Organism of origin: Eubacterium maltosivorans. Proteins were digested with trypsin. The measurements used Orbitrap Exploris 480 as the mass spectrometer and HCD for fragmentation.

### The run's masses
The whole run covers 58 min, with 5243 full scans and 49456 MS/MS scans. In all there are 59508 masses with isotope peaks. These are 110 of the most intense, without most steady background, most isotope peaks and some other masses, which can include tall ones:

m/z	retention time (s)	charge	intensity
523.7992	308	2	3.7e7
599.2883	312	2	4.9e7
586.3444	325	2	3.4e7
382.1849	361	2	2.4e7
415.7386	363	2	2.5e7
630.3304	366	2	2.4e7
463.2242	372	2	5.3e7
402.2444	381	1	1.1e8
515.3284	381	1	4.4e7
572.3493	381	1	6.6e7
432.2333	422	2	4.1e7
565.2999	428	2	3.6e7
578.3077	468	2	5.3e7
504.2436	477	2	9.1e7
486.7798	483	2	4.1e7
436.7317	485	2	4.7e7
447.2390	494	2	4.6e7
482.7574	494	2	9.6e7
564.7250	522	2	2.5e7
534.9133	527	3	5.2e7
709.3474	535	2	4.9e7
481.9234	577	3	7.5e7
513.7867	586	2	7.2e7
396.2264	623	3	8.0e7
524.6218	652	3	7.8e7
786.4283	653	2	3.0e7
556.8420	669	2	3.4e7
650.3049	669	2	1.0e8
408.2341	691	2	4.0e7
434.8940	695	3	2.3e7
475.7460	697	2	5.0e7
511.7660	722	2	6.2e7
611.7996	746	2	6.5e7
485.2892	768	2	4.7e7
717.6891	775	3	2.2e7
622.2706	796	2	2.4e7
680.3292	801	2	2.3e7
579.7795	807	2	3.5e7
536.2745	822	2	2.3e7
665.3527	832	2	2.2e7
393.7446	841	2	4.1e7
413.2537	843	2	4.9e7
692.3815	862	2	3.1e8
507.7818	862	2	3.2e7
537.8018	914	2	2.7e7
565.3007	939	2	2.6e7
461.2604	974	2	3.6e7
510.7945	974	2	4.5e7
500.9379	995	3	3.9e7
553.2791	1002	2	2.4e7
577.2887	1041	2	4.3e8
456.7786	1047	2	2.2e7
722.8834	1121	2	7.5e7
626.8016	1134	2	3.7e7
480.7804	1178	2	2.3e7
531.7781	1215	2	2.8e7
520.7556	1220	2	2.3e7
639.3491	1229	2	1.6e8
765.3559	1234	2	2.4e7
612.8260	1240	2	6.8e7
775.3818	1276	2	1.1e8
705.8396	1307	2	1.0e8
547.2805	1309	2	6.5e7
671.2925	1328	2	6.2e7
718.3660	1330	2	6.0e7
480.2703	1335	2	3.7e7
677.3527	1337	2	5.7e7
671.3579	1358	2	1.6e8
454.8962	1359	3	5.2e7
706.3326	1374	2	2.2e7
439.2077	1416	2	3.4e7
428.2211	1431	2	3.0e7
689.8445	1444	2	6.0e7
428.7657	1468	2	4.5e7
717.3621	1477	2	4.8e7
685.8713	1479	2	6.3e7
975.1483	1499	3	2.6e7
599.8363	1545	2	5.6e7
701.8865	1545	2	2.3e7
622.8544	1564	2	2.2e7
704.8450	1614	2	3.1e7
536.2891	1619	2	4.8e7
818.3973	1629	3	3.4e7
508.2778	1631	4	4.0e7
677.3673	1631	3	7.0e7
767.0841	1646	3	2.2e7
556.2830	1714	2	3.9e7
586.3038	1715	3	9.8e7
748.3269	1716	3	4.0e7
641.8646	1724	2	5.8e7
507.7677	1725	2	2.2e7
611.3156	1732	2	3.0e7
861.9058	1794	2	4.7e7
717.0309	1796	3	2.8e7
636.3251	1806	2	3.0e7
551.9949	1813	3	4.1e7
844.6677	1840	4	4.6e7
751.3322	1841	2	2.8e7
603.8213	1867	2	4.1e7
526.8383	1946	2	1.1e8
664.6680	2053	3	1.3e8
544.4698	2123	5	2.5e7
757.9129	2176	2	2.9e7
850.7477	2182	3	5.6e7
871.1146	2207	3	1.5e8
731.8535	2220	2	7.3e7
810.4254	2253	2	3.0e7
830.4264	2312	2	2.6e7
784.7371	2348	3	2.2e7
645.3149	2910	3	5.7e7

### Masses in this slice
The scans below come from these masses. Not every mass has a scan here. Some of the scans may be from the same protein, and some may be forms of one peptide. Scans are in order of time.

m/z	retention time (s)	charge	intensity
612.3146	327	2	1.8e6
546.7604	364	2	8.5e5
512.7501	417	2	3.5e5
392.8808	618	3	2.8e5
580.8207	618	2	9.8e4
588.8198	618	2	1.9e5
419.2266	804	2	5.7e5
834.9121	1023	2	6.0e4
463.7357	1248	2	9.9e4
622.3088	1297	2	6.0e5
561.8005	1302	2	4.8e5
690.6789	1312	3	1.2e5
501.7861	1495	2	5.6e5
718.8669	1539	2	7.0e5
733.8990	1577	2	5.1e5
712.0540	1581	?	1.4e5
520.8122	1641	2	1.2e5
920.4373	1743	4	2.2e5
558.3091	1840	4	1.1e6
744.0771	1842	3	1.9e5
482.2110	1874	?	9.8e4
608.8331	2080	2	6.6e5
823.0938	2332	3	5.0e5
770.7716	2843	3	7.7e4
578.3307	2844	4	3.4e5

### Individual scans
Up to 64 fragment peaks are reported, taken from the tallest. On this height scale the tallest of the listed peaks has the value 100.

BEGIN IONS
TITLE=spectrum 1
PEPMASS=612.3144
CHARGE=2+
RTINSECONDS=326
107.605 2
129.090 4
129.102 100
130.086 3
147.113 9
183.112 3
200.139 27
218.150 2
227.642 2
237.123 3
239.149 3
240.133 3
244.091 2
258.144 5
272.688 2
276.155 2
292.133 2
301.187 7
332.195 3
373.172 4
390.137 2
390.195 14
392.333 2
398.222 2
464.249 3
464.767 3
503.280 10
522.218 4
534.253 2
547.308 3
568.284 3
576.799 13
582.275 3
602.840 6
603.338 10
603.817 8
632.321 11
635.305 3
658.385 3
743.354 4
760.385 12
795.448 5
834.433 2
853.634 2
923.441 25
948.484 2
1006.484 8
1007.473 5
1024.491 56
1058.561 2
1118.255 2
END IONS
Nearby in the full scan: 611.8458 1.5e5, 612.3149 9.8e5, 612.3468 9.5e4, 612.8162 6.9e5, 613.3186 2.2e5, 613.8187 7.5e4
Annotated peaks:
- y1-H2O, 129.102
- y1-NH3, 130.086
- y1, 147.113
- b2-NH3, 183.112
- b2, 200.139
- internal NE, 244.091
- y2-H2O, 258.144
- y2, 276.155
- b3, 301.187
- y3-NH3, 373.172
- y3, 390.195
- b4, 464.249
- y4, 503.280
- internal TYQE, 522.218
- internal YQEI, 534.253
- y9-NH3^2+, 568.284
- y9^2+, 576.799
- y5, 632.321
- y6-NH3, 743.354
- y6, 760.385
- b7, 834.433
- y7, 923.441
- b8, 948.484
- y8-H2O, 1006.484
- y8-NH3, 1007.473
- y8, 1024.491
First choice: AKTYQEINEK
Estimated confidence: confident, 99%
From: Homocysteine biosynthesis enzyme sulfur-incorporation domain-containing protein (CPZ25_018535, A0A4P9CE27)

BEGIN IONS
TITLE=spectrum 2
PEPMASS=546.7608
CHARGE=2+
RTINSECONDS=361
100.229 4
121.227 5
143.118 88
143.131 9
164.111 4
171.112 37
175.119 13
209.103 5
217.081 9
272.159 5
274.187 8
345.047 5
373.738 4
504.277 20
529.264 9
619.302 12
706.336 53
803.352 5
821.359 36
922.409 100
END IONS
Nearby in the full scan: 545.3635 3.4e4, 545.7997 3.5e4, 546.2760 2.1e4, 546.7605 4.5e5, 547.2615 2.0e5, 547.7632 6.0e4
Annotated peaks:
- a2, 143.118
- b2, 171.112
- y1, 175.119
- internal TD, 217.081
- b3, 272.159
- y2, 274.187
- y4, 504.277
- y5, 619.302
- y6, 706.336
- y7-H2O, 803.352
- y7, 821.359
- y8, 922.409
First choice: AVTDSDTEVR
Estimated confidence: confident, 99%
From: Tryptophan--tRNA ligase (trpS, A0A4V1GMD9)

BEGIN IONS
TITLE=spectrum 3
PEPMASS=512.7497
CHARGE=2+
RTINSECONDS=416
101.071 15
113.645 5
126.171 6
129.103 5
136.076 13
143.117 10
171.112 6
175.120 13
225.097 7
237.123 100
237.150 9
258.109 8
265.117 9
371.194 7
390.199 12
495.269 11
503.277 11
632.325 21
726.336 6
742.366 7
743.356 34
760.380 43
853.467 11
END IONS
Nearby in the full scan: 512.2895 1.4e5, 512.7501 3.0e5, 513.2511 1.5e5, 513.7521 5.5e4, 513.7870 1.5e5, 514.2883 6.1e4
Compared with scan 1, this peptide measures about 199.13 Da lighter. Recurring here: scan 1's y3, y4, y5 and y6. Shifted by that mass: that scan's b4 to 265.117 (b2 here).
Annotated peaks:
- Q immonium, 101.071
- y1-H2O, 129.103
- Y immonium, 136.076
- a2, 237.123
- internal QE, 258.109
- b2, 265.117
- internal QEI, 371.194
- y3, 390.199
- y4, 503.277
- y5, 632.325
- y6-H2O, 742.366
- y6-NH3, 743.356
- y6, 760.380
First choice: TYQEINEK
Estimated confidence: confident, 99%
From: Homocysteine biosynthesis enzyme sulfur-incorporation domain-containing protein (CPZ25_018535, A0A4P9CE27)

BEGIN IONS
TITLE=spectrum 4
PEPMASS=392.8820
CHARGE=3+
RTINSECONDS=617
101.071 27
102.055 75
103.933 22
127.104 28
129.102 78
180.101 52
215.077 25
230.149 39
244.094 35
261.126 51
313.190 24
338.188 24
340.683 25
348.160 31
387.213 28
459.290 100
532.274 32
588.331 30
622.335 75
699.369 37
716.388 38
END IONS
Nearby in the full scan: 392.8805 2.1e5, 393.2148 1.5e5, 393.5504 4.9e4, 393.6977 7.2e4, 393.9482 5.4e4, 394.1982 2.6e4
Annotated peaks:
- Q immonium, 101.071
- E immonium, 102.055
- y1-H2O, 129.102
- y4^2+, 230.149
- b2, 261.126
- b3, 348.160
- y4, 459.290
- y9^2+, 532.274
- y5, 588.331
- y6-NH3, 699.369
- y6, 716.388
First choice: IM[+15.9949]SLQEPSKK
Estimated confidence: confident, 99%
From: Tryptophan--tRNA ligase (trpS, A0A4V1GMD9)

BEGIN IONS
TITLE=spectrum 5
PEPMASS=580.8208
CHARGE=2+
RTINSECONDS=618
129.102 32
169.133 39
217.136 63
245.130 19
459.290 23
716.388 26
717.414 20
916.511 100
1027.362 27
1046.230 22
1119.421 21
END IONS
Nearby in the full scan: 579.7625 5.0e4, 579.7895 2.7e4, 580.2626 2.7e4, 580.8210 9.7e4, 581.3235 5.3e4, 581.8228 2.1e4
Relative to scan 4, this peptide measures about 16.00 Da lighter. The peaks in common include that scan's y4 and y6. Moved by the same mass: scan 4's b2 to 245.130.
Annotated peaks:
- y1-H2O, 129.102
- a2, 217.136
- b2, 245.130
- y4, 459.290
- y6, 716.388
- y8, 916.511
First choice: IMSLQEPSKK
Estimated confidence: probable, 90%
From: Tryptophan--tRNA ligase (trpS, A0A4V1GMD9)

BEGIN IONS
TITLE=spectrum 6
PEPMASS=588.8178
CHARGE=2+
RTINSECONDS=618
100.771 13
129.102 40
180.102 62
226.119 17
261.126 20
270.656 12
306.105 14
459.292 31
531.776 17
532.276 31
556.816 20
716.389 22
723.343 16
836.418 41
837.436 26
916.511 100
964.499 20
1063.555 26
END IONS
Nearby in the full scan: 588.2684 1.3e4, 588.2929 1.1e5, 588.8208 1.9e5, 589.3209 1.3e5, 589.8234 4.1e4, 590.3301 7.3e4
The same neutral mass as scan 4, in a different charge state and at about the same time. Recurring here: that scan's b2, y4, y6 and y9^2+.
Annotated peaks:
- y1-H2O, 129.102
- b2, 261.126
- y4, 459.292
- y9^2+, 532.276
- p-CH4SO^2+, 556.816
- y6, 716.389
- y8, 916.511
First choice: IM[+15.9949]SLQEPSKK
Estimated confidence: probable, 90%
From: Tryptophan--tRNA ligase (trpS, A0A4V1GMD9)

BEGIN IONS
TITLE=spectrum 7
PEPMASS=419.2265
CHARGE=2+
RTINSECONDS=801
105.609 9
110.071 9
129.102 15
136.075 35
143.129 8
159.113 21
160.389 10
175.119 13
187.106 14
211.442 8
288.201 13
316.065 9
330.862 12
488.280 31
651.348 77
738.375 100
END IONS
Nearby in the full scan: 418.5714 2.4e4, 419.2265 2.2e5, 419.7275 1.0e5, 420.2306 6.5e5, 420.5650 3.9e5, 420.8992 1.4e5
Annotated peaks:
- Y immonium, 136.075
- a2, 159.113
- y1, 175.119
- b2, 187.106
- y2, 288.201
- y4, 488.280
- y5, 651.348
- y6, 738.375
First choice: VSYAELR
Estimated confidence: confident, 99%
From: Homocysteine biosynthesis enzyme sulfur-incorporation domain-containing protein (CPZ25_018535, A0A4P9CE27)

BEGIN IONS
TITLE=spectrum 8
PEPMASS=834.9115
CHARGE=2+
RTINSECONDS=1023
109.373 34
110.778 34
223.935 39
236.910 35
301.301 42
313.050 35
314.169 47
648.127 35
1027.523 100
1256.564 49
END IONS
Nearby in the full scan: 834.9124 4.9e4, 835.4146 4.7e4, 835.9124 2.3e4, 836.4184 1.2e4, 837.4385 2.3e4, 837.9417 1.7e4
Annotated peaks:
- b3, 314.169
- y9, 1027.523
- y12, 1256.564
First choice: EALVGGDPQENAEIAR
Estimated confidence: possible, 60%
Other possibilities: anything else (possible, 40%)
From: Anthranilate phosphoribosyltransferase (trpD, A0A4V1GLJ9), if the peptide is right

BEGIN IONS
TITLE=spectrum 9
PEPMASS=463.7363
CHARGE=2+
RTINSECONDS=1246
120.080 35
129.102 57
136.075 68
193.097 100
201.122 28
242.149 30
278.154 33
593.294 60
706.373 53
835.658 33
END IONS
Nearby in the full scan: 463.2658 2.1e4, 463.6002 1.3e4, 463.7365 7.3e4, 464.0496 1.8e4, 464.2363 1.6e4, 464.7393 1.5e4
Annotated peaks:
- y1-H2O, 129.102
- Y immonium, 136.075
- a2, 193.097
- y2, 278.154
- y5, 593.294
- y6, 706.373
First choice: GYLESVMK
Estimated confidence: probable, 90%
From: Tryptophan--tRNA ligase (trpS, A0A4V1GMD9)

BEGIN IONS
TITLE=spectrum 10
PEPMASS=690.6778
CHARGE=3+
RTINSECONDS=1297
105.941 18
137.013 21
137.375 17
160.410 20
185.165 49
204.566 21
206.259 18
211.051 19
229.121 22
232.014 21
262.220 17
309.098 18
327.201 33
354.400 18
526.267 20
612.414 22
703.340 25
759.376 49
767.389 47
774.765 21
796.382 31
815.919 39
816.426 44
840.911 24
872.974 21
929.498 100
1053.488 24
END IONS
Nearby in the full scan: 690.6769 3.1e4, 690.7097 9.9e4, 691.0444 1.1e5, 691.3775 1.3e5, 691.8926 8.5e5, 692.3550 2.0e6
Annotated peaks: no ion series assigned
First choice: unassigned

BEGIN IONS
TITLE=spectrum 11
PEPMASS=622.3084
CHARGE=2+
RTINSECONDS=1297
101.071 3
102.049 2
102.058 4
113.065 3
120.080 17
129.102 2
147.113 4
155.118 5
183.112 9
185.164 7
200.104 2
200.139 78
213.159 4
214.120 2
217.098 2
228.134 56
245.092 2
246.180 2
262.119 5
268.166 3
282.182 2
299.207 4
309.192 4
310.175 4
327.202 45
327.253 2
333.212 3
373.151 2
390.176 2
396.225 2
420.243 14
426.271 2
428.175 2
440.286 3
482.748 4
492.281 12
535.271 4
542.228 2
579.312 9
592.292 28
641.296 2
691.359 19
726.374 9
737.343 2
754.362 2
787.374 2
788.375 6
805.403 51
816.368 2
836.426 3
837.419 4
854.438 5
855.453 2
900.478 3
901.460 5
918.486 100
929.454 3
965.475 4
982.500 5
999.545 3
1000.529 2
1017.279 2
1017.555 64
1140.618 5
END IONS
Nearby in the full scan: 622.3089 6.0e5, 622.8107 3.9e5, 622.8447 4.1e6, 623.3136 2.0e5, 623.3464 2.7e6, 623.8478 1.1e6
Annotated peaks:
- Q immonium, 101.071
- F immonium, 120.080
- y1-H2O, 129.102
- y1, 147.113
- b2-NH3, 245.092
- b2, 262.119
- b3-NH3, 373.151
- b3, 390.176
- y8-H2O^2+, 482.748
- y4, 492.281
- y5, 579.312
- y6, 726.374
- y7-H2O, 836.426
- y7-NH3, 837.419
- y7, 854.438
- y8-NH3, 965.475
- y8, 982.500
First choice: FNQQFSPTFK
Estimated confidence: probable, 90%
From: Tryptophan--tRNA ligase (trpS, A0A4V1GMD9)
Probable second peptide in the scan: NLVLNVGDSSVK (2+, m/z 622.85): b2 228.134, y2 246.180, b3 327.202, y3 333.212, y4 420.243, b4 440.286, y5 535.271, y6 592.292, y7 691.359, y8 805.403, y9 918.486, y10 1017.555

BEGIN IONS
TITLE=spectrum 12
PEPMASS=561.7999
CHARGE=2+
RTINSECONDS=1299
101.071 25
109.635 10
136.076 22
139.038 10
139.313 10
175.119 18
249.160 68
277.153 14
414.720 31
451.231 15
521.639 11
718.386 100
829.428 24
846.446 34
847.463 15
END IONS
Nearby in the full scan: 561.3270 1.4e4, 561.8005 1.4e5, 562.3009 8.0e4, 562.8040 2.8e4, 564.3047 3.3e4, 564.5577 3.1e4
Annotated peaks:
- Q immonium, 101.071
- Y immonium, 136.076
- y1, 175.119
- a2, 249.160
- b2, 277.153
- y7-H2O^2+, 414.720
- y3, 451.231
- y6, 718.386
- y7-NH3, 829.428
- y7, 846.446
First choice: YIQPAVFER
Estimated confidence: confident, 99%
From: Homocysteine biosynthesis enzyme sulfur-incorporation domain-containing protein (CPZ25_018535, A0A4P9CE27)

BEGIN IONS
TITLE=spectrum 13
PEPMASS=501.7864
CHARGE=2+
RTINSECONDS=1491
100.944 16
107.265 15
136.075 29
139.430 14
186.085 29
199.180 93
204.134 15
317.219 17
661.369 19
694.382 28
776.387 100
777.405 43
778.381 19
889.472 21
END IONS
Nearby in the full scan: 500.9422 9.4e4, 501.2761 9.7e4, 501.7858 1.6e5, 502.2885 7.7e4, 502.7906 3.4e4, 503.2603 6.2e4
Annotated peaks:
- a2, 199.180
- y6, 661.369
- y7, 776.387
- y8, 889.472
First choice: LIDLMQAAK
Estimated confidence: probable, 90%
From: UPF0261 family protein (CPZ25_011265, A0A4P9CFC8)

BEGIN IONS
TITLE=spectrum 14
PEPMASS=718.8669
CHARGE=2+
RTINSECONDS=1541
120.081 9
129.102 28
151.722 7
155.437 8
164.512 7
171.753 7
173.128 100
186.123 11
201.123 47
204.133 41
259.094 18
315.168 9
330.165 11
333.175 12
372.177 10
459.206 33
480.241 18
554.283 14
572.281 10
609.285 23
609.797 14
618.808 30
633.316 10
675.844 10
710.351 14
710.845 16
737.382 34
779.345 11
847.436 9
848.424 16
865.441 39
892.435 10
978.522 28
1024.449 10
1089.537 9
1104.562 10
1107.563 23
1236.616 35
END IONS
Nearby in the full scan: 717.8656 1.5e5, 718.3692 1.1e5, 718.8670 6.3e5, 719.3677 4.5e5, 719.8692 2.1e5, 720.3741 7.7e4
Annotated peaks:
- F immonium, 120.081
- y1-H2O, 129.102
- a2, 173.128
- y2-H2O, 186.123
- b2, 201.123
- y2, 204.133
- internal EE, 259.094
- y3-H2O, 315.168
- b3, 330.165
- y3, 333.175
- internal LEE, 372.177
- b4, 459.206
- y4, 480.241
- y9^2+, 554.283
- b5, 572.281
- y5, 609.285
- y10-H2O^2+, 609.797
- y10^2+, 618.808
- p-NH3^2+, 710.351
- y6, 737.382
- y7-H2O, 847.436
- y7-NH3, 848.424
- y7, 865.441
- y8, 978.522
- y9-H2O, 1089.537
- b9, 1104.562
- y9, 1107.563
- y10, 1236.616
First choice: SLEEIQKEFEGK
Estimated confidence: confident, 99%
From: Tryptophan--tRNA ligase (trpS, A0A4V1GMD9)

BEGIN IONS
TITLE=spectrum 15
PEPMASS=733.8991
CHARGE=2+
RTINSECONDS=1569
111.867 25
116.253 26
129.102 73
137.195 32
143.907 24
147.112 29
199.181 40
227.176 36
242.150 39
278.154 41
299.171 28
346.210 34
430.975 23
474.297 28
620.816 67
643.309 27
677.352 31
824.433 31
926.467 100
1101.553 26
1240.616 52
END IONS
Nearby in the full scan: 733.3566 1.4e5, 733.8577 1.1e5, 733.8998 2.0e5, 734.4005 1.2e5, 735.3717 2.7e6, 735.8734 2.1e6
Annotated peaks:
- y1-H2O, 129.102
- y1, 147.112
- a2, 199.181
- b2, 227.176
- y2, 278.154
- y11^2+, 620.816
- y12^2+, 677.352
- y8, 926.467
- y11, 1240.616
First choice: LLADKGYLESVMK
Estimated confidence: probable, 90%
From: Tryptophan--tRNA ligase (trpS, A0A4V1GMD9)

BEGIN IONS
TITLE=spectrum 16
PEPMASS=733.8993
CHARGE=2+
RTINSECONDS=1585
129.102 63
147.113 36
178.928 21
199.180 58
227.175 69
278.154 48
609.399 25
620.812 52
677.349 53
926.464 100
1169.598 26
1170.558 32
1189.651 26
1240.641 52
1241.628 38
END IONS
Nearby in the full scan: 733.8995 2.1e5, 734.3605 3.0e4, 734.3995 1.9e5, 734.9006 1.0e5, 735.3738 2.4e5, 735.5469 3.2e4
The same precursor as scan 15 and at about the same time. Recurring here: that scan's b2, y1, y2, y8, y11, y11^2+ and y12^2+.
Annotated peaks:
- y1-H2O, 129.102
- y1, 147.113
- a2, 199.180
- b2, 227.175
- y2, 278.154
- y11^2+, 620.812
- y12^2+, 677.349
- y8, 926.464
- y10, 1169.598
- b11, 1189.651
- y11, 1240.641
First choice: LLADKGYLESVMK
Estimated confidence: confident, 99%
From: Tryptophan--tRNA ligase (trpS, A0A4V1GMD9)

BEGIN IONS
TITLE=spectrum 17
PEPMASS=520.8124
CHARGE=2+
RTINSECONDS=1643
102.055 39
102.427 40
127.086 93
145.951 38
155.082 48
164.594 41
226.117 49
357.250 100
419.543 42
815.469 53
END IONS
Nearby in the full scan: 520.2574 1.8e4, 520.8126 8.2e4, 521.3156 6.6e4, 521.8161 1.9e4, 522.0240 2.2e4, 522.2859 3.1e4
Annotated peaks:
- a2, 127.086
- b2, 155.082
- b3, 226.117
- y3, 357.250
First choice: GPATIMLPLK
Estimated confidence: probable, 90%
From: UPF0261 family protein (CPZ25_011265, A0A4P9CFC8)

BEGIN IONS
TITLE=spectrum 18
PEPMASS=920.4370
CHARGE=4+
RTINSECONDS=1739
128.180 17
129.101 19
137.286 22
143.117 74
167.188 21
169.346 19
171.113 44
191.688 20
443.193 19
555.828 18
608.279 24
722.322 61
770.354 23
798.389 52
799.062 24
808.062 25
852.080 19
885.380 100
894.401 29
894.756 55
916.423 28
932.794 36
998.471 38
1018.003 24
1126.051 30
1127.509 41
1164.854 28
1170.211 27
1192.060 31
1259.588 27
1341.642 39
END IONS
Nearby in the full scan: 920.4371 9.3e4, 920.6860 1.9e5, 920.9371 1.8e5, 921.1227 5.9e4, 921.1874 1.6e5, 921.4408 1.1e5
Annotated peaks:
- a2, 143.117
- b2, 171.113
- y7^2+, 443.193
- y5, 608.279
- y6, 722.322
- y7, 885.380
- y8, 998.471
- y9, 1127.509
- y30^3+, 1170.211
First choice: AVTDSDTEVRHDRENKPGVSNLMEIYNC[+71.0371]TTGR
Estimated confidence: unlikely, 35%
Other possibilities: anything else (likely, 65%)
From: Tryptophan--tRNA ligase (trpS, A0A4V1GMD9), if the peptide is right

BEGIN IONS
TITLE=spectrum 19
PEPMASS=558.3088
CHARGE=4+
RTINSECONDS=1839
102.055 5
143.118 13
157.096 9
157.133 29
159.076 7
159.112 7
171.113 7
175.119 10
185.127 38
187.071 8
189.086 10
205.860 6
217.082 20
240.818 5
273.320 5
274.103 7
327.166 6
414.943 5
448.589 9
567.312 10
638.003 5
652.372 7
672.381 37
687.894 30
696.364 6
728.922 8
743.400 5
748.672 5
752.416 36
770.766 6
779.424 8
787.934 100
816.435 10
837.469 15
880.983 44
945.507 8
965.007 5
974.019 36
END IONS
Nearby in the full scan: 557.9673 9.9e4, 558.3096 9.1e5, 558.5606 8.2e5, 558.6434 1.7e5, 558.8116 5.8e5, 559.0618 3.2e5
Annotated peaks:
- E immonium, 102.055
- internal AV-CO, 143.118
- internal VG, 157.096
- a2, 157.133
- internal GE-CO, 159.076
- internal AV, 171.113
- y1, 175.119
- b2, 185.127
- internal GE, 187.071
- internal ES-CO, 189.086
- internal ES, 217.082
- internal GES, 274.103
- y10^2+, 652.372
- y11^2+, 687.894
- y5, 696.364
- y12-H2O^2+, 743.400
- y12^2+, 752.416
- y13-NH3^2+, 779.424
- y13^2+, 787.934
- y14^2+, 837.469
- y15^2+, 880.983
- y16^2+, 945.507
- y17-H2O^2+, 965.007
- y17^2+, 974.019
First choice: LAVGESVAEALRPIQTEYKR
Estimated confidence: confident, 99%
From: Tryptophan--tRNA ligase (trpS, A0A4V1GMD9)

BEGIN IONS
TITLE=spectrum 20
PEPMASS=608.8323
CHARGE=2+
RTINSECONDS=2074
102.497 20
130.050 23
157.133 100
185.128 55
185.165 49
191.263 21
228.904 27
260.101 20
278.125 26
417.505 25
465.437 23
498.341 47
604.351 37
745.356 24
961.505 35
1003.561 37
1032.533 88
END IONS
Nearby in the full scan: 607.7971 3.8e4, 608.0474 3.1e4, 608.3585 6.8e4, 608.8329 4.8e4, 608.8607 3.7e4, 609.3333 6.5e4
Annotated peaks:
- a2, 157.133
- b2, 185.128
- y5, 604.351
- y8, 961.505
- y9, 1032.533
First choice: AIADELTGWIK
Estimated confidence: probable, 90%
From: Homocysteine biosynthesis enzyme sulfur-incorporation domain-containing protein (CPZ25_018535, A0A4P9CE27)

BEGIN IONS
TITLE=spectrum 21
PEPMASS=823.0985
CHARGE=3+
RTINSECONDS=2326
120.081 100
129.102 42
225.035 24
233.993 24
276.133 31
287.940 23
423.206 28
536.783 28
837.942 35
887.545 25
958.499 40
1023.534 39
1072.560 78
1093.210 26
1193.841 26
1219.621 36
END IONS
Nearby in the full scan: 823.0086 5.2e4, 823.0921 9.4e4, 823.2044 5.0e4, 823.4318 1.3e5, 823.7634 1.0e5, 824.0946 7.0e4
Annotated peaks:
- F immonium, 120.081
- y1-H2O, 129.102
- b3, 276.133
- b4, 423.206
- y10^2+, 536.783
- y15^2+, 837.942
- y10, 1072.560
- y11, 1219.621
First choice: GAFFLQEPVMKFPADNTLNSLK
Estimated confidence: possible, 60%
Other possibilities: anything else (possible, 40%)
From: Homocysteine biosynthesis enzyme sulfur-incorporation domain-containing protein (CPZ25_018535, A0A4P9CE27), if the peptide is right

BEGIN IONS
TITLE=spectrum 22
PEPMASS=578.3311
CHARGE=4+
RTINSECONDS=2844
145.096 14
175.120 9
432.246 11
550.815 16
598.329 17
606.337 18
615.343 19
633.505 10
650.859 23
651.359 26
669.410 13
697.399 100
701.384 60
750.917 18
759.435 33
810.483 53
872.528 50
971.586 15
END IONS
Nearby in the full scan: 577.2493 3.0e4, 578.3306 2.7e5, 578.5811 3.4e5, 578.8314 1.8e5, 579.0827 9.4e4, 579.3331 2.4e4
Annotated peaks:
- y1, 175.120
- y9^2+, 550.815
- b6, 598.329
- y10-H2O^2+, 606.337
- y10^2+, 615.343
- y11^2+, 650.859
- y11^2+ M+1, 651.359
- b7, 697.399
- y12^2+, 701.384
- y13^2+, 750.917
- y6, 759.435
- b8, 810.483
- y7, 872.528
- y8, 971.586
First choice: IARGEAVIVTAEEVIDIVKER
Estimated confidence: confident, 99%
From: Homocysteine biosynthesis enzyme sulfur-incorporation domain-containing protein (CPZ25_018535, A0A4P9CE27)

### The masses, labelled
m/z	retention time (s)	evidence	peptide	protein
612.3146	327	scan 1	AKTYQEINEK	Homocysteine biosynthesis enzyme sulfur-incorporation domain-containing protein (A0A4P9CE27)
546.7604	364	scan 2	AVTDSDTEVR	trpS
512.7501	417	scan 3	TYQEINEK	Homocysteine biosynthesis enzyme sulfur-incorporation domain-containing protein (A0A4P9CE27)
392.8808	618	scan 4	IM[+15.9949]SLQEPSKK	trpS
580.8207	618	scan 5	IMSLQEPSKK	trpS
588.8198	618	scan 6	IM[+15.9949]SLQEPSKK	trpS
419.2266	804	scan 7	VSYAELR	Homocysteine biosynthesis enzyme sulfur-incorporation domain-containing protein (A0A4P9CE27)
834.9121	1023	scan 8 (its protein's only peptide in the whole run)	EALVGGDPQENAEIAR (uncertain)	trpD, if the peptide is right (rests on one peptide)
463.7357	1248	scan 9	GYLESVMK	trpS
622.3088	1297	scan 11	FNQQFSPTFK	trpS
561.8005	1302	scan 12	YIQPAVFER	Homocysteine biosynthesis enzyme sulfur-incorporation domain-containing protein (A0A4P9CE27)
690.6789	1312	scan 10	not assigned	-
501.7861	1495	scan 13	LIDLMQAAK	UPF0261 family protein (A0A4P9CFC8)
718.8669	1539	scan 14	SLEEIQKEFEGK	trpS
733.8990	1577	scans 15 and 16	LLADKGYLESVMK	trpS
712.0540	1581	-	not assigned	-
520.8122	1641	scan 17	GPATIMLPLK	UPF0261 family protein (A0A4P9CFC8)
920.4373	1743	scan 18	AVTDSDTEVRHDRENKPGVSNLMEIYNC[+71.0371]TTGR (only a guess)	trpS, if the peptide is right
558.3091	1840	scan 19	LAVGESVAEALRPIQTEYKR	trpS
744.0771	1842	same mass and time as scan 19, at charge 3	LAVGESVAEALRPIQTEYKR	trpS
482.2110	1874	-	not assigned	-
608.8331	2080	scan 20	AIADELTGWIK	Homocysteine biosynthesis enzyme sulfur-incorporation domain-containing protein (A0A4P9CE27)
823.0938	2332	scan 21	GAFFLQEPVMKFPADNTLNSLK (uncertain)	Homocysteine biosynthesis enzyme sulfur-incorporation domain-containing protein (A0A4P9CE27), if the peptide is right
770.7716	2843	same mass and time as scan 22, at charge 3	IARGEAVIVTAEEVIDIVKER	Homocysteine biosynthesis enzyme sulfur-incorporation domain-containing protein (A0A4P9CE27)
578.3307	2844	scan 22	IARGEAVIVTAEEVIDIVKER	Homocysteine biosynthesis enzyme sulfur-incorporation domain-containing protein (A0A4P9CE27)

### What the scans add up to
- Scans 1, 3, 7, 12, 20 and 22: 6 peptides of Homocysteine biosynthesis enzyme sulfur-incorporation domain-containing protein (CPZ25_018535, A0A4P9CE27). These scans cover residues 2-32, 259-267, 316-322 and 346-356 of its 386 residues. Scan 21 may belong here too.
- Scans 2, 4, 5, 6, 9, 11, 14, 15, 16 and 19: 7 peptides of Tryptophan--tRNA ligase (trpS, A0A4V1GMD9). These scans cover residues 167-176, 189-198, 226-235, 258-269 and 276-308 of its 334 residues. Scan 18 may belong here too.
- Scans 13 and 17: 2 peptides of UPF0261 family protein (CPZ25_011265, A0A4P9CFC8). These scans cover residues 331-340 and 396-404 of its 404 residues.